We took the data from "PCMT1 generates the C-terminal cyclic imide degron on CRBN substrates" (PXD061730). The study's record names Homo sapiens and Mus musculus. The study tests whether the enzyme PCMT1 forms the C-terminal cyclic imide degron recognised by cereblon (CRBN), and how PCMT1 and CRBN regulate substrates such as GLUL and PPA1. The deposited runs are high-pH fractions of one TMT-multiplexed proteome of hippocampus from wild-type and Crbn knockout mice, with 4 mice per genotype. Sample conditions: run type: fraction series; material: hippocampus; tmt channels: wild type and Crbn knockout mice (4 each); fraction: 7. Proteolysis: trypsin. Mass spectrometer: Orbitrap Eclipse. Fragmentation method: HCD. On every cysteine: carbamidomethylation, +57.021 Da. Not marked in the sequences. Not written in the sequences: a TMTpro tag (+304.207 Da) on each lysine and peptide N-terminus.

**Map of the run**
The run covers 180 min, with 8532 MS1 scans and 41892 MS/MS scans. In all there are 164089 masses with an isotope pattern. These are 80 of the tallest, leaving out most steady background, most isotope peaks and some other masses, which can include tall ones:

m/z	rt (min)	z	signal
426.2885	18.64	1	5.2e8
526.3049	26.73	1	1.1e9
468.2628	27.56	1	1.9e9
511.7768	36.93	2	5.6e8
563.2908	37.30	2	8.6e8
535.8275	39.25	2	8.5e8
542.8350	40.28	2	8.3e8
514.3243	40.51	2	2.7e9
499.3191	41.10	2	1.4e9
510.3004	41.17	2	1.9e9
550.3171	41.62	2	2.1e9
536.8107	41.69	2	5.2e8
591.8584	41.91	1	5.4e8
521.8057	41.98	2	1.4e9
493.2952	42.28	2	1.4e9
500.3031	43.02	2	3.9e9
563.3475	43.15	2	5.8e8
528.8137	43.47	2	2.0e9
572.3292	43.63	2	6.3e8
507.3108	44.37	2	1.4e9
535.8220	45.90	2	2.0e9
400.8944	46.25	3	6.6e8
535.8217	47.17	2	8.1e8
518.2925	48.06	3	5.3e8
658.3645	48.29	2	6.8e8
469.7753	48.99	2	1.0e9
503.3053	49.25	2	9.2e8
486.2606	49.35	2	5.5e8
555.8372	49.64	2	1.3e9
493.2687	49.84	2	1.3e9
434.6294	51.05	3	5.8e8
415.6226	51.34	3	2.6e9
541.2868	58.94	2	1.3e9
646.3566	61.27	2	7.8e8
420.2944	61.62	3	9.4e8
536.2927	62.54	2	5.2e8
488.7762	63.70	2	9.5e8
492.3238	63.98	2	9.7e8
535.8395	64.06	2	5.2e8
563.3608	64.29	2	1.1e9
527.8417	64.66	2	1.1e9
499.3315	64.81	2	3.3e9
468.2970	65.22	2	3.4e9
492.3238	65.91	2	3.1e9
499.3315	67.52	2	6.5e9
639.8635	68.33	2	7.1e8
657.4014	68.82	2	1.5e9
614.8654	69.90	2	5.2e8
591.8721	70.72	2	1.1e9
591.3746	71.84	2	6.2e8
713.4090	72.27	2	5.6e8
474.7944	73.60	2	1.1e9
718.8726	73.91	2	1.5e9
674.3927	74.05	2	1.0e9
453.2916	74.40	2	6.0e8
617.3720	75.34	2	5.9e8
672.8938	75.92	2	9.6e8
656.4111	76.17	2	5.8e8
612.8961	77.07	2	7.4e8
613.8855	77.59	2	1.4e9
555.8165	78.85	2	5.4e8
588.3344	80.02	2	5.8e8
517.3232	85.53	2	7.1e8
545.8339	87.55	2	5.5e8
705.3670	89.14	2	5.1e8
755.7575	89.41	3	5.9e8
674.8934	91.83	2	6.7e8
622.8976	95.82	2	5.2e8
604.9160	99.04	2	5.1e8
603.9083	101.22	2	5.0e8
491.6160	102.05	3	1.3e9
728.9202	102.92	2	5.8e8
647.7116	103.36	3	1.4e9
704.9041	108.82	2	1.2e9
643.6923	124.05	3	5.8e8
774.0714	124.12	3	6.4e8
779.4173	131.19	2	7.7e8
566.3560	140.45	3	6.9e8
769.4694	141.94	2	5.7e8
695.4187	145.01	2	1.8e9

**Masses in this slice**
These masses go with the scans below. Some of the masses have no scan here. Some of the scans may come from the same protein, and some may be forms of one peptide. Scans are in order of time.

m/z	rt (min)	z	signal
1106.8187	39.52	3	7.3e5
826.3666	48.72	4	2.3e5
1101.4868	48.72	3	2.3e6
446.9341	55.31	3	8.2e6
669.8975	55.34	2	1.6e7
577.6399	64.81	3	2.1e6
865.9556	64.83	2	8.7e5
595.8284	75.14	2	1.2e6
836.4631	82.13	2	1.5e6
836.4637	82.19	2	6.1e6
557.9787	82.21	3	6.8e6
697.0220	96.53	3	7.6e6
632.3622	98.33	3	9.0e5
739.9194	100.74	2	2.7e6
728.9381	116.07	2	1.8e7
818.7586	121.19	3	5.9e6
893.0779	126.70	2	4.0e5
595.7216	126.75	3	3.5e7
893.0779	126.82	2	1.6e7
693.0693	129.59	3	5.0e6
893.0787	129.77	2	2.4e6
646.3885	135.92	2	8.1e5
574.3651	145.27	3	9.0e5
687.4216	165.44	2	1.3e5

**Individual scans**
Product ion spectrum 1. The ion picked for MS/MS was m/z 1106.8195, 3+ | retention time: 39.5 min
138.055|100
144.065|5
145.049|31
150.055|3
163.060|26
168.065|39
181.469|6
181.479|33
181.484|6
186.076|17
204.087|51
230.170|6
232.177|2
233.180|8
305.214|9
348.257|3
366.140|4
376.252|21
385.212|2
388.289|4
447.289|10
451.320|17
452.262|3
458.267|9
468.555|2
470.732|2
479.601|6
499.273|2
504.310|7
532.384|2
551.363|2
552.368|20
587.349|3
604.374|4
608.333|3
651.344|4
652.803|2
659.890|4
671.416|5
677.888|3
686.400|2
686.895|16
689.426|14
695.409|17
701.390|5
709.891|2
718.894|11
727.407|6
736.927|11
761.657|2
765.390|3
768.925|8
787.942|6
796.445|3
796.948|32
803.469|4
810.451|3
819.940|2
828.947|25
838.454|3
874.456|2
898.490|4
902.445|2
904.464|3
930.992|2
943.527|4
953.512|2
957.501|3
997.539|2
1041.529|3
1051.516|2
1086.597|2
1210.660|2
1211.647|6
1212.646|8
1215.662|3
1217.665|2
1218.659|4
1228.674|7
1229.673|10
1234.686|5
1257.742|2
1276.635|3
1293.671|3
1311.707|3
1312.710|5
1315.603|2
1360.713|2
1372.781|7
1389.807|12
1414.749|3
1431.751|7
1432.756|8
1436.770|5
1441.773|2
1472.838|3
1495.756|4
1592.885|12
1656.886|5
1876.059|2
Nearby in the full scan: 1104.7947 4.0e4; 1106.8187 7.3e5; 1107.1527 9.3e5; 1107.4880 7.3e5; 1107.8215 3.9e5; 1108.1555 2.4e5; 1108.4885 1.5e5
Interpretation: AAGM[+15.9949]N[+1864.6342]HTK
Probability correct: 90%
What each peak is: HexNAc fragment oxonium = 138.06, HexNAc fragment oxonium = 144.07, HexNAc-2H2O oxonium = 168.07, HexNAc-H2O oxonium = 186.08, HexNAc oxonium = 204.09, intact tag = 305.21, a1 = 348.26, HexHexNAc oxonium = 366.14, b1 = 376.25, b2 = 447.29, y1 = 451.32, b3 = 504.31, y2 = 552.37, b4-CH4SO = 587.35, b4 = 651.34, y3-H2O = 671.42, y3 = 689.43, b5-CH4SO = 701.39, Y0^2 = 727.41, b5 = 765.39, y4 = 803.47, Y1^2 = 828.95, b6-CH4SO = 838.45, a6 = 874.46, b6 = 902.45, y6-CH4SO = 943.53, Y1 = 1656.89

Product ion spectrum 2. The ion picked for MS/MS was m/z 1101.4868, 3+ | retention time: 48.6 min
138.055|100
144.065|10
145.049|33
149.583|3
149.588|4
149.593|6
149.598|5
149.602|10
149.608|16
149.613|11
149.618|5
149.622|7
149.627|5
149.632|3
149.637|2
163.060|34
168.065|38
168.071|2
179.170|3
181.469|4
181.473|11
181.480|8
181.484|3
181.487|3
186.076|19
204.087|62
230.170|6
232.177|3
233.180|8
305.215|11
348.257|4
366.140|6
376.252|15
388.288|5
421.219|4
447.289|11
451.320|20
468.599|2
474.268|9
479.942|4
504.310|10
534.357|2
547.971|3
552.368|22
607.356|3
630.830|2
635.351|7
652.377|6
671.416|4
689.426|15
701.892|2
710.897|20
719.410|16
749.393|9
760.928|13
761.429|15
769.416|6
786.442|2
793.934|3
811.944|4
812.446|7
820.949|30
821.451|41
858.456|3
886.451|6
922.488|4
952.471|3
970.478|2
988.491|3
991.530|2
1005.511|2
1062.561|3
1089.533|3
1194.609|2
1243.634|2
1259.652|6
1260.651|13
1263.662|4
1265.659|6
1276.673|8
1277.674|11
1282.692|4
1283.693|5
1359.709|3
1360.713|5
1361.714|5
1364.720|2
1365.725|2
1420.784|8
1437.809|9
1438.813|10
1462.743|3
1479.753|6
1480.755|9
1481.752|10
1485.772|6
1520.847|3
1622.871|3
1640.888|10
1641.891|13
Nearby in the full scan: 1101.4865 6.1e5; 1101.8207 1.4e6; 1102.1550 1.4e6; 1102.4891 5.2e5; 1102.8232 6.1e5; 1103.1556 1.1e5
Interpretation: AAGMN[+1864.6342]HTK
Probability correct: 90%
What each peak is: HexNAc fragment oxonium = 138.06, HexNAc fragment oxonium = 144.07, HexNAc-2H2O oxonium = 168.07, HexNAc-H2O oxonium = 186.08, HexNAc oxonium = 204.09, intact tag = 305.22, a1 = 348.26, HexHexNAc oxonium = 366.14, b1 = 376.25, b2 = 447.29, y1 = 451.32, Y0^3 = 479.94, b3 = 504.31, y2-H2O = 534.36, y2 = 552.37, a4 = 607.36, b4 = 635.35, y3-H2O = 671.42, y3 = 689.43, Y0^2 = 719.41, b5 = 749.39, y4-NH3 = 786.44, Y1^2 = 820.95, Y1^2 M+1 = 821.45, a6 = 858.46, b6 = 886.45, Y2^2 = 922.49, b7-NH3 = 970.48, y6 = 991.53, y7 = 1062.56, Y0 = 1437.81, Y0 M+1 = 1438.81, Y1 = 1640.89, Y1 M+1 = 1641.89

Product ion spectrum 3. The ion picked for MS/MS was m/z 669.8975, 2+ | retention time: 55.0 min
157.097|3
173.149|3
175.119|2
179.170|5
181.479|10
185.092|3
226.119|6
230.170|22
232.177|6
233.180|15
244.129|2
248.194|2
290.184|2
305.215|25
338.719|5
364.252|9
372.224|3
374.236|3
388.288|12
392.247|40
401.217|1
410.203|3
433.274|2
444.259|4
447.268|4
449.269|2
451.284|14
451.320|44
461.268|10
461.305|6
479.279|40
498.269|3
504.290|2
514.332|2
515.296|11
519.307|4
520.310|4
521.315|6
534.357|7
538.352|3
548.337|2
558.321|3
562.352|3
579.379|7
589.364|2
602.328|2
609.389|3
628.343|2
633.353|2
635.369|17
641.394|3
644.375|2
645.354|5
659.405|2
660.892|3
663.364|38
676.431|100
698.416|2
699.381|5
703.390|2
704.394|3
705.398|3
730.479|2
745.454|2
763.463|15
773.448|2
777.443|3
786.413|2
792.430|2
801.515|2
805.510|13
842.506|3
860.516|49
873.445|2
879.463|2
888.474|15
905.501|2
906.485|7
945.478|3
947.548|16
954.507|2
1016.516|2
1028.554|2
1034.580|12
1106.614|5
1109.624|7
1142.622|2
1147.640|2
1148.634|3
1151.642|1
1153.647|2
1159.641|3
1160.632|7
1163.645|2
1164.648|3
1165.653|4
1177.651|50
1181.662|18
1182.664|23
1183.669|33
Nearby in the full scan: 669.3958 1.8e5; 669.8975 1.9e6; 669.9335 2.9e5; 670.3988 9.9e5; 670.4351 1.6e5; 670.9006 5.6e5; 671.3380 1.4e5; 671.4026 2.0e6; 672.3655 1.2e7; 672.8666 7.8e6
Interpretation: SSPSPQK
Probability correct: 99%
What each peak is: int(SP-CO) = 157.10, int(SP) = 185.09, int(PQ) = 226.12, intact tag = 305.22, a1 = 364.25, b1 = 392.25, int(PSPQ) = 410.20, a2 = 451.28, y1 = 451.32, b2-H2O = 461.27, b2 = 479.28, a3 = 548.34, b3-H2O = 558.32, y2-NH3 = 562.35, y2 = 579.38, a4 = 635.37, b4-H2O = 645.35, y3-NH3 = 659.41, precursor-H2O^2 = 660.89, b4 = 663.36, y3 = 676.43, y4-H2O = 745.45, y4 = 763.46, y5-H2O = 842.51, y5 = 860.52, b6 = 888.47, y6 = 947.55

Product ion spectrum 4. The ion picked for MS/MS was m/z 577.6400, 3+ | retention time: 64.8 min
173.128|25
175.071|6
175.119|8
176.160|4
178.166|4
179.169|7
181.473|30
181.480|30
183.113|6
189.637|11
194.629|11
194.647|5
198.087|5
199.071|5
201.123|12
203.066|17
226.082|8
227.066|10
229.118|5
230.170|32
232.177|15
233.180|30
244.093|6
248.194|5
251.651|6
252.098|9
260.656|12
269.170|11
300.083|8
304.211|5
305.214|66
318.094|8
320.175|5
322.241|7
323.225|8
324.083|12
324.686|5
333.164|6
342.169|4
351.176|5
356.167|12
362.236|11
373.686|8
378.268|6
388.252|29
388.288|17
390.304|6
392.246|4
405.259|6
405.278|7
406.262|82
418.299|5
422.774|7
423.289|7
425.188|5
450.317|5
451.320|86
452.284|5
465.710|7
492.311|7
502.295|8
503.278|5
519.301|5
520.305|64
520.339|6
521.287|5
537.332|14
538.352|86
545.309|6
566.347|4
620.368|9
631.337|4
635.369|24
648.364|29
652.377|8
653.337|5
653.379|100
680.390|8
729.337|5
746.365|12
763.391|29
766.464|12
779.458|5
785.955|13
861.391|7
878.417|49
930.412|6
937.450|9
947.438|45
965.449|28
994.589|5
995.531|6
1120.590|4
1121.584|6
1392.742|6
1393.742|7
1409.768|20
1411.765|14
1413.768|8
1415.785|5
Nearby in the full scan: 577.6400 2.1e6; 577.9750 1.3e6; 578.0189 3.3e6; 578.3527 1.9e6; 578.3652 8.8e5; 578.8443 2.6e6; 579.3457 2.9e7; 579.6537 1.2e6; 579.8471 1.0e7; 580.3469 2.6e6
Interpretation: TNQDDSLDSK
Probability correct: 99%
What each peak is: int(SL-CO) = 173.13, int(DS-CO) = 175.07, int(SL-H2O) = 183.11, int(SL) = 201.12, int(DS) = 203.07, int(LD) = 229.12, int(QD) = 244.09, int(DDS-H2O) = 300.08, intact tag = 305.21, int(DDS) = 318.09, a1 = 378.27, b1 = 406.26, y1 = 451.32, a2 = 492.31, b2-H2O = 502.30, b2-NH3 = 503.28, b2 = 520.31, y2-H2O = 520.34, y2 = 538.35, a3 = 620.37, b3-NH3 = 631.34, y3-H2O = 635.37, b3 = 648.36, y3 = 653.38, b4-NH3 = 746.37, b4 = 763.39, y4 = 766.46, b5-NH3 = 861.39, b5 = 878.42, a6 = 937.45, b6-H2O = 947.44, b6 = 965.45

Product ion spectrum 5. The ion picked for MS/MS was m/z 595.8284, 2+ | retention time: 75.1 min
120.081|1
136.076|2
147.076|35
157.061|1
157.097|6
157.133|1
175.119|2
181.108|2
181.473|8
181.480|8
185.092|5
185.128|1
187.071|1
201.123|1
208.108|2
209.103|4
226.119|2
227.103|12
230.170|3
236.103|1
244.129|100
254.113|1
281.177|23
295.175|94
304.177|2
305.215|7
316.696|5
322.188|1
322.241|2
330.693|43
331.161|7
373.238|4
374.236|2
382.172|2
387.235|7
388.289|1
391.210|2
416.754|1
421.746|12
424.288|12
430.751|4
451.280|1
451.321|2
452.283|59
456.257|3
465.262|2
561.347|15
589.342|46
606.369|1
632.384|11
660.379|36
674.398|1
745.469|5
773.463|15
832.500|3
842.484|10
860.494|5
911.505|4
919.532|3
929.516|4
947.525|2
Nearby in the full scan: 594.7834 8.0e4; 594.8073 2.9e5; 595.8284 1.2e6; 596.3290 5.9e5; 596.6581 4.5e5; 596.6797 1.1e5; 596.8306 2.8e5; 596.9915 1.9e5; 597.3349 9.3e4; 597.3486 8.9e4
Interpretation: FHALSSPQ
Probability correct: 99%
What each peak is: imm F = 120.08, y1 = 147.08, int(SP-CO) = 157.10, int(AL-CO) = 157.13, int(HA-CO) = 181.11, int(SP) = 185.09, int(AL) = 185.13, int(LS) = 201.12, int(HA) = 209.10, y2-H2O = 226.12, y2-NH3 = 227.10, y2 = 244.13, intact tag = 305.22, int(HAL) = 322.19, y3 = 331.16, b4^2 = 387.24, b5-H2O^2 = 421.75, a1 = 424.29, b5^2 = 430.75, b1 = 452.28, b6-H2O^2 = 465.26, a2 = 561.35, b2 = 589.34, a3 = 632.38, b3 = 660.38, a4 = 745.47, b4 = 773.46, a5 = 832.50, b5-H2O = 842.48, b5 = 860.49, a6 = 919.53, b6-H2O = 929.52, b6 = 947.53

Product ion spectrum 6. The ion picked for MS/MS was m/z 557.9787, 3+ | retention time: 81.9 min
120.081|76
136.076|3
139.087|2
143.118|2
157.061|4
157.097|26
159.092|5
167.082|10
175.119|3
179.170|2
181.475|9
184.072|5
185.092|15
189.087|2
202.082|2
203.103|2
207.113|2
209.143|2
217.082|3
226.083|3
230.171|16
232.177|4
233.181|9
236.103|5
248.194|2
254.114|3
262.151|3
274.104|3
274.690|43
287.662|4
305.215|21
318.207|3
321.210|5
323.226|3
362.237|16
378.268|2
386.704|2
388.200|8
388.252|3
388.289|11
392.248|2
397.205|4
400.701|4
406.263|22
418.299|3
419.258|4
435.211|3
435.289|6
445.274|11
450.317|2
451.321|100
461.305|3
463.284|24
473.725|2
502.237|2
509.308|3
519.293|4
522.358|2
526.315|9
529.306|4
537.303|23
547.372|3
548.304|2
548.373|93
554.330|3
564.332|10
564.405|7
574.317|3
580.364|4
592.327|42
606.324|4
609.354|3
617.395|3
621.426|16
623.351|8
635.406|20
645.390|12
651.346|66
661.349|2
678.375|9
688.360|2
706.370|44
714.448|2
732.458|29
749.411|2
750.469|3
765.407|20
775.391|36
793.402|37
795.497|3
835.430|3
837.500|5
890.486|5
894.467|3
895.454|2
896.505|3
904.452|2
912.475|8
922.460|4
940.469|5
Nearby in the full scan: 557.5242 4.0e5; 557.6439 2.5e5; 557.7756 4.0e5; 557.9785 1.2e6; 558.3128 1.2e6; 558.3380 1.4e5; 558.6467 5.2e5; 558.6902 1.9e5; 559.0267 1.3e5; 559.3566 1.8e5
Interpretation: GTENSFPSPK
Probability correct: 99%
What each peak is: imm F = 120.08, int(PS-CO) = 157.10, int(PS-H2O) = 167.08, int(NS-H2O) = 184.07, int(PS) = 185.09, int(NS) = 202.08, y2^2 = 274.69, intact tag = 305.22, y3^2 = 318.21, b1 = 362.24, a2 = 435.29, b2-H2O = 445.27, y1 = 451.32, b2 = 463.28, y2 = 548.37, a3 = 564.33, b3-H2O = 574.32, b3 = 592.33, y3-H2O = 617.40, y3 = 635.41, a4 = 678.38, b4-H2O = 688.36, b4 = 706.37, y4-H2O = 714.45, y4 = 732.46, a5 = 765.41, b5-H2O = 775.39, b5 = 793.40, a6 = 912.48, b6-H2O = 922.46, b6 = 940.47

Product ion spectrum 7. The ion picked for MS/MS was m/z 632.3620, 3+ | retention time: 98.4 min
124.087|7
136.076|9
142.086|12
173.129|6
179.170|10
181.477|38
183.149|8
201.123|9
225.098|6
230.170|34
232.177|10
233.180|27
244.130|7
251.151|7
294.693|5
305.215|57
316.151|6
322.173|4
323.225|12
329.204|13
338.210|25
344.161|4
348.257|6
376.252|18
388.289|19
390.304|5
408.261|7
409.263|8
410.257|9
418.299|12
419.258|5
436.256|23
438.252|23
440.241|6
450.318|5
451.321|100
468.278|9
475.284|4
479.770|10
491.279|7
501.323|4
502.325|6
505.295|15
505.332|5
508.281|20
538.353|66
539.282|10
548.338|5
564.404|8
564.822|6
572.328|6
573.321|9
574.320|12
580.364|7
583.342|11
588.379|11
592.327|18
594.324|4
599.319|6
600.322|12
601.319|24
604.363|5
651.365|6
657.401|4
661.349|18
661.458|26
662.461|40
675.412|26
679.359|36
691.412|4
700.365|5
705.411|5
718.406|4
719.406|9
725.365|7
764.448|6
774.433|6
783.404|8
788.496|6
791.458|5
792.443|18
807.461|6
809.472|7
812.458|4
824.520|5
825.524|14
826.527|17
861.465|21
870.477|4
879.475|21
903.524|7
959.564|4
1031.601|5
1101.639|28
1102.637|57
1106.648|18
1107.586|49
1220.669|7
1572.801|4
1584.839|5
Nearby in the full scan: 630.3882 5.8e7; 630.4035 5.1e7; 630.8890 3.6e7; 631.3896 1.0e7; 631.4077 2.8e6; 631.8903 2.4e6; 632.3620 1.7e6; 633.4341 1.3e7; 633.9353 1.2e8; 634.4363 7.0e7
Interpretation: AESSLSLDIHSK
Probability correct: 99%
What each peak is: intact tag = 305.22, int(SLD) = 316.15, y3-H2O^2 = 329.20, y3^2 = 338.21, a1 = 348.26, b1 = 376.25, y1 = 451.32, b2 = 505.30, y2 = 538.35, b3-H2O = 574.32, b3 = 592.33, a4 = 651.37, y3-H2O = 657.40, b4-H2O = 661.35, y3 = 675.41, b4 = 679.36, a5 = 764.45, b5-H2O = 774.43, y4 = 788.50, b5 = 792.44, b6-H2O = 861.47, b6 = 879.48, y5 = 903.52, b8 = 1107.59, b9 = 1220.67

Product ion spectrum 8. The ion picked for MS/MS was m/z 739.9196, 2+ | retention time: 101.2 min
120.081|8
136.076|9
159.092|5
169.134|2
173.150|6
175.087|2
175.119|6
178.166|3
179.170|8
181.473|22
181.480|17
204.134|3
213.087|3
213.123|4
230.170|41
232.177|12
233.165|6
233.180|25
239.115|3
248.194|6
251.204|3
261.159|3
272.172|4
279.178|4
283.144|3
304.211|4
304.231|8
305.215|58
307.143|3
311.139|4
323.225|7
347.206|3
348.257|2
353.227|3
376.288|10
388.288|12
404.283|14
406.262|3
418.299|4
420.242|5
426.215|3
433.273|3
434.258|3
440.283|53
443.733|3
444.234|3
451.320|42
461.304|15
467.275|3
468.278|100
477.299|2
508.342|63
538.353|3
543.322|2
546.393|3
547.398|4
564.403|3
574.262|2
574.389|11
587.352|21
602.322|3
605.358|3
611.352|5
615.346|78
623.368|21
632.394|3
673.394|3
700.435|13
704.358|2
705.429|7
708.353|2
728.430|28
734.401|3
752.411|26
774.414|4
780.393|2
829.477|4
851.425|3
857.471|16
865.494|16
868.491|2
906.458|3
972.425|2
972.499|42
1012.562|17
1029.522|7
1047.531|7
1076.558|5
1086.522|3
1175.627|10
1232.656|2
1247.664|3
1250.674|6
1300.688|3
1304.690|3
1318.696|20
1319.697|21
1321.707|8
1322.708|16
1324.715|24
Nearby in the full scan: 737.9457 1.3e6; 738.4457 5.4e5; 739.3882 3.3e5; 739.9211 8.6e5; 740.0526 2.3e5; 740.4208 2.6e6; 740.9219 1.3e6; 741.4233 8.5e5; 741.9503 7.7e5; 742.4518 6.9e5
Interpretation: VGIMYCK
Probability correct: 90%
What each peak is: imm Y = 136.08, intact tag = 305.22, a1 = 376.29, b1 = 404.28, y1 = 451.32, b2 = 461.30, a3 = 546.39, b3 = 574.39, y2 = 611.35, b4 = 705.43, y3 = 774.41, b5 = 868.49
Probable co-eluting peptide: YFIEDGK, charge 2, m/z 740.42; its peaks: y2 = 508.34, b2 = 615.35, y3 = 623.37, b3 = 728.43, y4 = 752.41, b4 = 857.47, y5 = 865.49, b5 = 972.50, y6 = 1012.56, b6 = 1029.52

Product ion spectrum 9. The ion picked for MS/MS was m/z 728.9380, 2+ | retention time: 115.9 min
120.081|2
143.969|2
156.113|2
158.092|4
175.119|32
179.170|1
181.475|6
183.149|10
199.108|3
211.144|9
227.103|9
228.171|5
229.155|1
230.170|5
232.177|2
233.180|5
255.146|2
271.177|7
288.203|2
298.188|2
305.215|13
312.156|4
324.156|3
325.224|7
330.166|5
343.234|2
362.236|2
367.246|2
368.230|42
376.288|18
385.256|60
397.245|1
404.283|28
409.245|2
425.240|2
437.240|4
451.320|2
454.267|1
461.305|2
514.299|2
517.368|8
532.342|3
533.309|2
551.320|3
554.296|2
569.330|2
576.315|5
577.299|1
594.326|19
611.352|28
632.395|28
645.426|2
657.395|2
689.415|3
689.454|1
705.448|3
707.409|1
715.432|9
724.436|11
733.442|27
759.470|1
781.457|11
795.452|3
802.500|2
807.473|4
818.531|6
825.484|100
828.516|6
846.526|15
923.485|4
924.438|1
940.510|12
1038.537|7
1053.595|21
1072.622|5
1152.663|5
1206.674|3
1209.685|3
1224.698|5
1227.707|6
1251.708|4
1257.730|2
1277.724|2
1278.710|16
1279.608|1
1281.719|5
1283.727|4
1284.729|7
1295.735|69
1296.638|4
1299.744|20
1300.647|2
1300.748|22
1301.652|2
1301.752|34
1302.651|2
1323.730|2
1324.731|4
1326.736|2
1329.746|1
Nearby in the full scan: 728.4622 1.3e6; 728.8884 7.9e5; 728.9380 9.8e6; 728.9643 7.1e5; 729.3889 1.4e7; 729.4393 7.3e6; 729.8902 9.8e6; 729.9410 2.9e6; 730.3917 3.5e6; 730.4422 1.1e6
Interpretation: VIDTIPEPLR
Probability correct: 99%
What each peak is: y1-NH3 = 158.09, y1 = 175.12, int(IP-CO) = 183.15, int(PE-CO) = 199.11, int(IP) = 211.14, int(PE) = 227.10, y2-NH3 = 271.18, y2 = 288.20, intact tag = 305.22, int(IDT-H2O) = 312.16, int(PEP) = 324.16, int(IDT) = 330.17, y3-H2O = 367.25, y3-NH3 = 368.23, a1 = 376.29, y3 = 385.26, b1 = 404.28, int(IPEP) = 437.24, y4 = 514.30, b2 = 517.37, y5-NH3 = 594.33, y5 = 611.35, b3 = 632.40, a4 = 705.45, y6-NH3 = 707.41, b4-H2O = 715.43, y6 = 724.44, b4 = 733.44, y7-H2O = 807.47, a5 = 818.53, y7 = 825.48, b5-H2O = 828.52, b5 = 846.53, y8-NH3 = 923.49, y8 = 940.51, y9 = 1053.60, b7 = 1072.62

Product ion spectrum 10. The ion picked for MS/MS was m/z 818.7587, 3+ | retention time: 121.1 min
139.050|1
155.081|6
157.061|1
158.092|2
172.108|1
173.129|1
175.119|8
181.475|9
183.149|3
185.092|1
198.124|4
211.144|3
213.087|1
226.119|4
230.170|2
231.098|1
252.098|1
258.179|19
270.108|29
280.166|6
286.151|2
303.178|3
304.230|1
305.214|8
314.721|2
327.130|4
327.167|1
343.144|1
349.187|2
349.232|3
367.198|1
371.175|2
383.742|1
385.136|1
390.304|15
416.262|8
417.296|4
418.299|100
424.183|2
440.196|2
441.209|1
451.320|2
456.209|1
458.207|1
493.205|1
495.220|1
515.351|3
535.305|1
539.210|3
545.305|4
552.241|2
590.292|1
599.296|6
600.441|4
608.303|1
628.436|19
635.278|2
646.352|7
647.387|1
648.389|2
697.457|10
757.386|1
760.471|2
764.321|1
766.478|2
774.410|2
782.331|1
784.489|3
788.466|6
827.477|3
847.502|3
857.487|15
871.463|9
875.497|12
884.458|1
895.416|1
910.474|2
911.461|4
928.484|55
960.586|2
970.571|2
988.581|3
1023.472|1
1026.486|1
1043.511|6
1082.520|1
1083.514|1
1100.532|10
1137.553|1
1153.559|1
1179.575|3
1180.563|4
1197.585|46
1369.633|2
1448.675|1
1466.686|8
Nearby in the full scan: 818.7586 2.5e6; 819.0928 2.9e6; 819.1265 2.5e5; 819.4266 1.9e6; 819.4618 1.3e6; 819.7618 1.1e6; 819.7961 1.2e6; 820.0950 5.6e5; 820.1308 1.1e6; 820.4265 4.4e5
Interpretation: LPLCSLPGDPGDGPQTELQR
Probability correct: 99%
What each peak is: int(PG) = 155.08, y1-NH3 = 158.09, y1 = 175.12, int(PL-CO) = 183.15, int(DP-CO) = 185.09, int(PQ-CO) = 198.12, int(PL) = 211.14, int(DP) = 213.09, int(PQ) = 226.12, int(TE) = 231.10, int(PGD) = 270.11, y2-NH3 = 286.15, y2 = 303.18, intact tag = 305.21, int(GDPG) = 327.13, int(PQT) = 327.17, int(PLC) = 371.18, int(DPGD) = 385.14, a1 = 390.30, y3 = 416.26, b1 = 418.30, int(PGDPG) = 424.18, int(PQTE) = 456.21, int(PLCS) = 458.21, b2 = 515.35, int(PGDPGD) = 539.21, y4 = 545.31, int(PGDGPQ) = 552.24, y11-H2O^2 = 590.29, y11^2 = 599.30, a3 = 600.44, b3 = 628.44, y5 = 646.35, y6-NH3 = 757.39, a4 = 760.47, y6 = 774.41, b4 = 788.47, a5 = 847.50, b5-H2O = 857.49, y7 = 871.46, b5 = 875.50, y8-H2O = 910.47, y8-NH3 = 911.46, y8 = 928.48, a6 = 960.59, b6-H2O = 970.57, b6 = 988.58, y9-NH3 = 1026.49, y9 = 1043.51, y10-H2O = 1082.52, y10-NH3 = 1083.51, y10 = 1100.53, y11-H2O = 1179.58, y11-NH3 = 1180.56, y11 = 1197.59, y13 = 1369.63, y14-H2O = 1448.68, y14 = 1466.69

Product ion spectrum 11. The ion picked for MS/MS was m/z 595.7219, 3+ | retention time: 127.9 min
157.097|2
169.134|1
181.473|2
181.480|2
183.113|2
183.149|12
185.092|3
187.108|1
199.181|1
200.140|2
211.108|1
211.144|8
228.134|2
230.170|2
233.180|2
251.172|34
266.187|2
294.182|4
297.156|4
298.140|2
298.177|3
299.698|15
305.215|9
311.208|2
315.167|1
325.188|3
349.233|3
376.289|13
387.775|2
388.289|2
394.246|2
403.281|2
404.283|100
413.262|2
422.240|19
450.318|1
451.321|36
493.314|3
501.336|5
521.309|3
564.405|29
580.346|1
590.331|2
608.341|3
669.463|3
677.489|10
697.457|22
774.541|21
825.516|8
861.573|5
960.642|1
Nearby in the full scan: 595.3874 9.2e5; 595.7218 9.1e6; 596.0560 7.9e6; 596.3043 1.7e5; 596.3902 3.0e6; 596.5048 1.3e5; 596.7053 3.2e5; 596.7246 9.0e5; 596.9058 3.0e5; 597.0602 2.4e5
Interpretation: VPPVQVSPLIK
Probability correct: 99%
What each peak is: int(SP-CO) = 157.10, int(PL-CO) = 183.15, int(SP) = 185.09, int(VS) = 187.11, int(VQ-CO) = 200.14, int(PL) = 211.14, int(VQ) = 228.13, int(PPV) = 294.18, int(QVS-H2O) = 297.16, int(SPL) = 298.18, intact tag = 305.22, int(QVS) = 315.17, int(PVQ) = 325.19, a1 = 376.29, y4^2 = 387.78, b1 = 404.28, int(PPVQ) = 422.24, y1 = 451.32, b2 = 501.34, int(PPVQV) = 521.31, y2 = 564.41, int(PPVQVS) = 608.34, a4 = 669.46, y3 = 677.49, b4 = 697.46, y4 = 774.54, b5 = 825.52, y5 = 861.57, y6 = 960.64

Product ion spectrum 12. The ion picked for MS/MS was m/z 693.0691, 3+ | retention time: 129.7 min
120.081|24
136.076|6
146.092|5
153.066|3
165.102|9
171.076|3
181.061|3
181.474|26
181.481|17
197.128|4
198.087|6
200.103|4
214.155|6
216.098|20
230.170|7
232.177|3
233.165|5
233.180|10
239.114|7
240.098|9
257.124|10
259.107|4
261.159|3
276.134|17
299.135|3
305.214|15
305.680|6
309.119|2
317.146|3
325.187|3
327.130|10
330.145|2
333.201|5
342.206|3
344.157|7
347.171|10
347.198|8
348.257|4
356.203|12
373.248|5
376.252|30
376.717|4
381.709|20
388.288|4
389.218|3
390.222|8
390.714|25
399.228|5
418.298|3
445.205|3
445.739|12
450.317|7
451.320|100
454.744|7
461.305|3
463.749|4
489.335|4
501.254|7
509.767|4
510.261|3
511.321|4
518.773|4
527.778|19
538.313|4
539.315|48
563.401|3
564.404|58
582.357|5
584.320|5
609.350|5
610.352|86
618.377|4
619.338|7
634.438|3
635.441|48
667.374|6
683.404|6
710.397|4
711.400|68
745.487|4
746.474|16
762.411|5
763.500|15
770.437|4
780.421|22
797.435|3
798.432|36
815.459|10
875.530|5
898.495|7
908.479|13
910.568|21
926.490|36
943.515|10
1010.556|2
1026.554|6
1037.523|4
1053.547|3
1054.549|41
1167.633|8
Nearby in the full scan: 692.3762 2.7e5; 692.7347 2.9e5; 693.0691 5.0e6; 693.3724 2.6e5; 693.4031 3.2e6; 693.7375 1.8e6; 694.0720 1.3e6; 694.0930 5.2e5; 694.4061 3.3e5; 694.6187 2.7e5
Interpretation: AYATSQQIFQAIK
Probability correct: 99%
What each peak is: imm F = 120.08, imm Y = 136.08, int(SQ-H2O) = 198.09, int(QA) = 200.10, int(SQ) = 216.10, int(IF-CO) = 233.17, int(QQ) = 257.12, int(IF) = 261.16, int(FQ) = 276.13, int(TSQ-H2O) = 299.14, intact tag = 305.21, int(TSQ) = 317.15, int(SQQ) = 344.16, int(FQA) = 347.17, a1 = 348.26, b1 = 376.25, int(QIF) = 389.22, int(TSQQ) = 445.21, y1 = 451.32, a2 = 511.32, b2 = 539.32, y2 = 564.40, a3 = 582.36, b3 = 610.35, y3 = 635.44, a4 = 683.40, b4 = 711.40, y4-H2O = 745.49, y4-NH3 = 746.47, y4 = 763.50, a5 = 770.44, b5-H2O = 780.42, b5 = 798.43, a6 = 898.50, b6-H2O = 908.48, y5 = 910.57, b6 = 926.49, a7 = 1026.55, b7-NH3 = 1037.52, b7 = 1054.55, b8 = 1167.63

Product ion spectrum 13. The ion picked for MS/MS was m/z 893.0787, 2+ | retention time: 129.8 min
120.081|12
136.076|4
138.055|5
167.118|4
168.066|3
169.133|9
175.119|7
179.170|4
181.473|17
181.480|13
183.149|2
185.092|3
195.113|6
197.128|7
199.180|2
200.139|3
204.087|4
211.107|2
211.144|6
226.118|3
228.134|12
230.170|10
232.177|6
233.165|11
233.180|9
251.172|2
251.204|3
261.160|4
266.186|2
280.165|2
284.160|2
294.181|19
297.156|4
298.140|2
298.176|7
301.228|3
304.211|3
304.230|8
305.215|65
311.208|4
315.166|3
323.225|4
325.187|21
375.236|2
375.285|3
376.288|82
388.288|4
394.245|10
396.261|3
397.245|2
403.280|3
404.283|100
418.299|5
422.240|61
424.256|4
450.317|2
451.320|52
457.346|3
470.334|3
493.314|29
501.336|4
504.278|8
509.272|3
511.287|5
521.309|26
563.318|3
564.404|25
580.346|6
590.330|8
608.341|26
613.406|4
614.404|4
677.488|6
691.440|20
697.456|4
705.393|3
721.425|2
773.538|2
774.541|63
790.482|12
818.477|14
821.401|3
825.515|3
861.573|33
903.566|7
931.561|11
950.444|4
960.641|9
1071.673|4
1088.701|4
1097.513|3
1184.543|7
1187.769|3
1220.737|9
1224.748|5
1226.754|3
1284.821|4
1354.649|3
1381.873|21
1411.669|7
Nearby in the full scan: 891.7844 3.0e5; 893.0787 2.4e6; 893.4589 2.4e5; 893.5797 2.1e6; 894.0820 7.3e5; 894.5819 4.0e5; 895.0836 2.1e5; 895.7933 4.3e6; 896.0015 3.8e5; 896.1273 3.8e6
Same neutral mass as scan 11, in a different charge state, but 2 min later. The peaks in common include that scan's b4, b5, y1, y2, y3, y4, y5 and y6.
Interpretation: VPPVQVSPLIK
Probability correct: 99%
What each peak is: int(PP-CO) = 167.12, int(PV-CO) = 169.13, int(PL-CO) = 183.15, int(SP) = 185.09, int(PP) = 195.11, int(PV) = 197.13, int(VQ-CO) = 200.14, int(PL) = 211.14, int(VQ) = 228.13, int(SPL-H2O) = 280.17, int(VSP) = 284.16, int(PPV) = 294.18, int(QVS-H2O) = 297.16, int(SPL) = 298.18, intact tag = 305.22, int(QVS) = 315.17, int(PVQ) = 325.19, a1 = 376.29, int(VSPL) = 397.25, b1 = 404.28, int(PPVQ) = 422.24, int(PVQV) = 424.26, y1 = 451.32, b2 = 501.34, int(PVQVS) = 511.29, int(PPVQV) = 521.31, y2 = 564.40, int(PPVQVS) = 608.34, y3 = 677.49, y10^2 = 691.44, b4 = 697.46, y4 = 774.54, b5 = 825.52, y5 = 861.57, y6 = 960.64, y7-NH3 = 1071.67, y7 = 1088.70, y8 = 1187.77, y9 = 1284.82, y10 = 1381.87

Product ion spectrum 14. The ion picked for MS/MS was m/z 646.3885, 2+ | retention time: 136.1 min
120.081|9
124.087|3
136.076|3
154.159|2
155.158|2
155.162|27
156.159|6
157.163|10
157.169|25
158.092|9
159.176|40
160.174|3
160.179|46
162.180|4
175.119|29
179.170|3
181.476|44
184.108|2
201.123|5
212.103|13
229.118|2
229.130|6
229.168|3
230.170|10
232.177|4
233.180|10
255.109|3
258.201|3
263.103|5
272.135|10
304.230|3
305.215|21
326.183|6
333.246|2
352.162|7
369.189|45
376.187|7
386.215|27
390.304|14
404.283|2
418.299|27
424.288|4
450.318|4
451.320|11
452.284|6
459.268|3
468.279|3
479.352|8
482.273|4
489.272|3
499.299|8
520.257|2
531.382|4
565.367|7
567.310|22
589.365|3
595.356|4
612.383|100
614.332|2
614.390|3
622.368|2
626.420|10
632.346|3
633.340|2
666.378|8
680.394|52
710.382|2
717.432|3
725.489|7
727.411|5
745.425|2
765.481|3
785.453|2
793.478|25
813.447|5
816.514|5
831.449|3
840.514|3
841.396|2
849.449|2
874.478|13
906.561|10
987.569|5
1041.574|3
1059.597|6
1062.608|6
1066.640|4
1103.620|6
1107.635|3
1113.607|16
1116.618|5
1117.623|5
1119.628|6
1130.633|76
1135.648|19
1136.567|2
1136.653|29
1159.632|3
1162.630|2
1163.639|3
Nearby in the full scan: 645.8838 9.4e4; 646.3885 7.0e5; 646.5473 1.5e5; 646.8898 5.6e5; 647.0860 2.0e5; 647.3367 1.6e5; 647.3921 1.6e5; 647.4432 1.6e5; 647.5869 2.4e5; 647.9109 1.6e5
Interpretation: IFDLLPNR
Probability correct: 99%
What each peak is: imm F = 120.08, y1-NH3 = 158.09, y1 = 175.12, y2-NH3 = 272.14, intact tag = 305.22, y3-NH3 = 369.19, int(FDL) = 376.19, y3 = 386.22, a1 = 390.30, b1 = 418.30, y4-NH3 = 482.27, int(FDLL) = 489.27, y4 = 499.30, b2 = 565.37, y5-NH3 = 595.36, y5 = 612.38, b3 = 680.39, y6-NH3 = 710.38, y6 = 727.41, a4 = 765.48, b4 = 793.48, y7 = 874.48, b5 = 906.56

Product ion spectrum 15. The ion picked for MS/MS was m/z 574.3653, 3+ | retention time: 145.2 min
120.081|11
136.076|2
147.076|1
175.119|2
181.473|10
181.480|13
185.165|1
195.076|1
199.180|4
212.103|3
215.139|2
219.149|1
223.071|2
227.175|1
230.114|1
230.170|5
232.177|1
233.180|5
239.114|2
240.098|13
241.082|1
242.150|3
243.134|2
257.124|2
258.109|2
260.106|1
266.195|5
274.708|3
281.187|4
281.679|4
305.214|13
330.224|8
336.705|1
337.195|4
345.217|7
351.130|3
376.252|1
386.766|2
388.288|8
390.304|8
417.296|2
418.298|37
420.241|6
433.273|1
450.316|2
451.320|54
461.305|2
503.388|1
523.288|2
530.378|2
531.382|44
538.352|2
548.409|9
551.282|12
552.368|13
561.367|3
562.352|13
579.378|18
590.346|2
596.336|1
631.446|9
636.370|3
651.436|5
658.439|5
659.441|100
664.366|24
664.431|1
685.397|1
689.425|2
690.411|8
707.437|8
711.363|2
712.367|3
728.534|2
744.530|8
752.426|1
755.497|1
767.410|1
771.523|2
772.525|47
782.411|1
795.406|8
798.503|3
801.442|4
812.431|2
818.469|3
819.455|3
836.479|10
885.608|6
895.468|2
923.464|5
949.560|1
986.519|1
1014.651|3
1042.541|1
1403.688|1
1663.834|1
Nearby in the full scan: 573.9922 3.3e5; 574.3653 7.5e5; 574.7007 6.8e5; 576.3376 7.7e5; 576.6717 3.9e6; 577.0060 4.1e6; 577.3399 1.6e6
Interpretation: LLQLIEQQK
Probability correct: 99%
What each peak is: int(LI-CO) = 199.18, int(IE-CO) = 215.14, int(LI) = 227.18, int(EQ-CO) = 230.11, int(EQ-H2O) = 240.10, int(LQ) = 242.15, int(IE) = 243.13, int(QQ) = 257.12, int(EQ) = 258.11, y2-NH3^2 = 281.68, intact tag = 305.21, a1 = 390.30, b1 = 418.30, y1 = 451.32, a2 = 503.39, b2 = 531.38, y2-H2O = 561.37, y2-NH3 = 562.35, y2 = 579.38, a3 = 631.45, b3 = 659.44, y3-H2O = 689.43, y3-NH3 = 690.41, y3 = 707.44, a4 = 744.53, b4-NH3 = 755.50, b4 = 772.53, y4-H2O = 818.47, y4-NH3 = 819.46, y4 = 836.48, b5 = 885.61, y5 = 949.56, b6 = 1014.65

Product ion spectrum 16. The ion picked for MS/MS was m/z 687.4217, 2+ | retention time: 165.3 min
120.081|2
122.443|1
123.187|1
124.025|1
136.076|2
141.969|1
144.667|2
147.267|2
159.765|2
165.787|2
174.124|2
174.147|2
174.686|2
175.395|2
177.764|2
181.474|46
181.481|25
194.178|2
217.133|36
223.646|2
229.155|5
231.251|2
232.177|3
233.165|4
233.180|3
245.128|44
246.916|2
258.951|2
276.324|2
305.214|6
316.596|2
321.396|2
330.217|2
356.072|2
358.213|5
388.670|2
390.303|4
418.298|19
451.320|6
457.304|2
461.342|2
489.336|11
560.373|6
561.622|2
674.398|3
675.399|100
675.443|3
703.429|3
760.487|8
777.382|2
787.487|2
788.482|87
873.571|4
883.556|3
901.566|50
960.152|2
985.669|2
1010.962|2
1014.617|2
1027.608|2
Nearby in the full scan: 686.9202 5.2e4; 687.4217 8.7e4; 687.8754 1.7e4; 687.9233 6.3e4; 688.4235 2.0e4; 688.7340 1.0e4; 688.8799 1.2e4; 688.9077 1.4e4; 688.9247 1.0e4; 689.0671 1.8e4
Interpretation: LAADLLPFIP
Probability correct: 99%
What each peak is: imm F = 120.08, int(PF-CO) = 217.13, y2 = 229.16, int(PF) = 245.13, intact tag = 305.21, y3-H2O = 358.21, a1 = 390.30, b1 = 418.30, a2 = 461.34, b2 = 489.34, b3 = 560.37, b4 = 675.40, a5 = 760.49, b5 = 788.48, a6 = 873.57, b6-H2O = 883.56, b6 = 901.57

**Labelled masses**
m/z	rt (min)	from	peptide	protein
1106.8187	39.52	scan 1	AAGM[+15.9949]N[+1864.6342]HTK	Sel1l
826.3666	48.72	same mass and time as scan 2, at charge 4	AAGMN[+1864.6342]HTK	Sel1l
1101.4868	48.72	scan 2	AAGMN[+1864.6342]HTK	Sel1l
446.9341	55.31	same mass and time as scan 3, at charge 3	SSPSPQK	Ap3d1 (or a close relative)
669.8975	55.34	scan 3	SSPSPQK	Ap3d1 (or a close relative)
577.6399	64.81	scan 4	TNQDDSLDSK	Sel1l
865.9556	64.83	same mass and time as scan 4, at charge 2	TNQDDSLDSK	Sel1l
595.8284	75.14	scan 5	FHALSSPQ	Sipa1l1
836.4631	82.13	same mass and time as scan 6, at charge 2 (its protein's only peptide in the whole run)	GTENSFPSPK	Ndel1 (rests on one peptide)
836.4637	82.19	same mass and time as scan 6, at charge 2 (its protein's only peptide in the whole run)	GTENSFPSPK	Ndel1 (rests on one peptide)
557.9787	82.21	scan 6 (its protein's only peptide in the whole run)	GTENSFPSPK	Ndel1 (rests on one peptide)
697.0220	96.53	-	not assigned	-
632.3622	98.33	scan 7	AESSLSLDIHSK	Sipa1l1
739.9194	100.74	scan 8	VGIMYCK	Sipa1l1
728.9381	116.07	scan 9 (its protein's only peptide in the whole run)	VIDTIPEPLR	Lonp1 (rests on one peptide)
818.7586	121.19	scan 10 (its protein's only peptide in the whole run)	LPLCSLPGDPGDGPQTELQR	Atxn7l3b (rests on one peptide)
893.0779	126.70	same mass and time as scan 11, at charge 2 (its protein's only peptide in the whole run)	VPPVQVSPLIK	Atp5me (rests on one peptide)
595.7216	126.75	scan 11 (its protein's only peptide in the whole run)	VPPVQVSPLIK	Atp5me (rests on one peptide)
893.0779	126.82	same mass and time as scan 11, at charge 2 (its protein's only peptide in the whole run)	VPPVQVSPLIK	Atp5me (rests on one peptide)
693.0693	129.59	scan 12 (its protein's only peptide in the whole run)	AYATSQQIFQAIK	Apool (rests on one peptide)
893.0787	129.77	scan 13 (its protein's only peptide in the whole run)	VPPVQVSPLIK	Atp5me (rests on one peptide)
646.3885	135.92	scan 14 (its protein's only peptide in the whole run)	IFDLLPNR	Focad (rests on one peptide)
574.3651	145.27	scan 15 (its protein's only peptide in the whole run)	LLQLIEQQK	Spice1 (rests on one peptide)
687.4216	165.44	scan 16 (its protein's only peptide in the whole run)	LAADLLPFIP	Tbrg4 (rests on one peptide)

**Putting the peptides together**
- Scans 1, 2 and 4: 2 peptides of Protein sel-1 homolog 1 (Sel1l, Q9Z2G6). These scans cover residues 28-37 and 209-216 of its 790 residues.
- Scans 5, 7 and 8: 3 peptides of Signal-induced proliferation-associated 1-like protein 1 (Sipa1l1, Q8C0T5). These scans cover residues 613-619, 1367-1378 and 1539-1546 of its 1782 residues.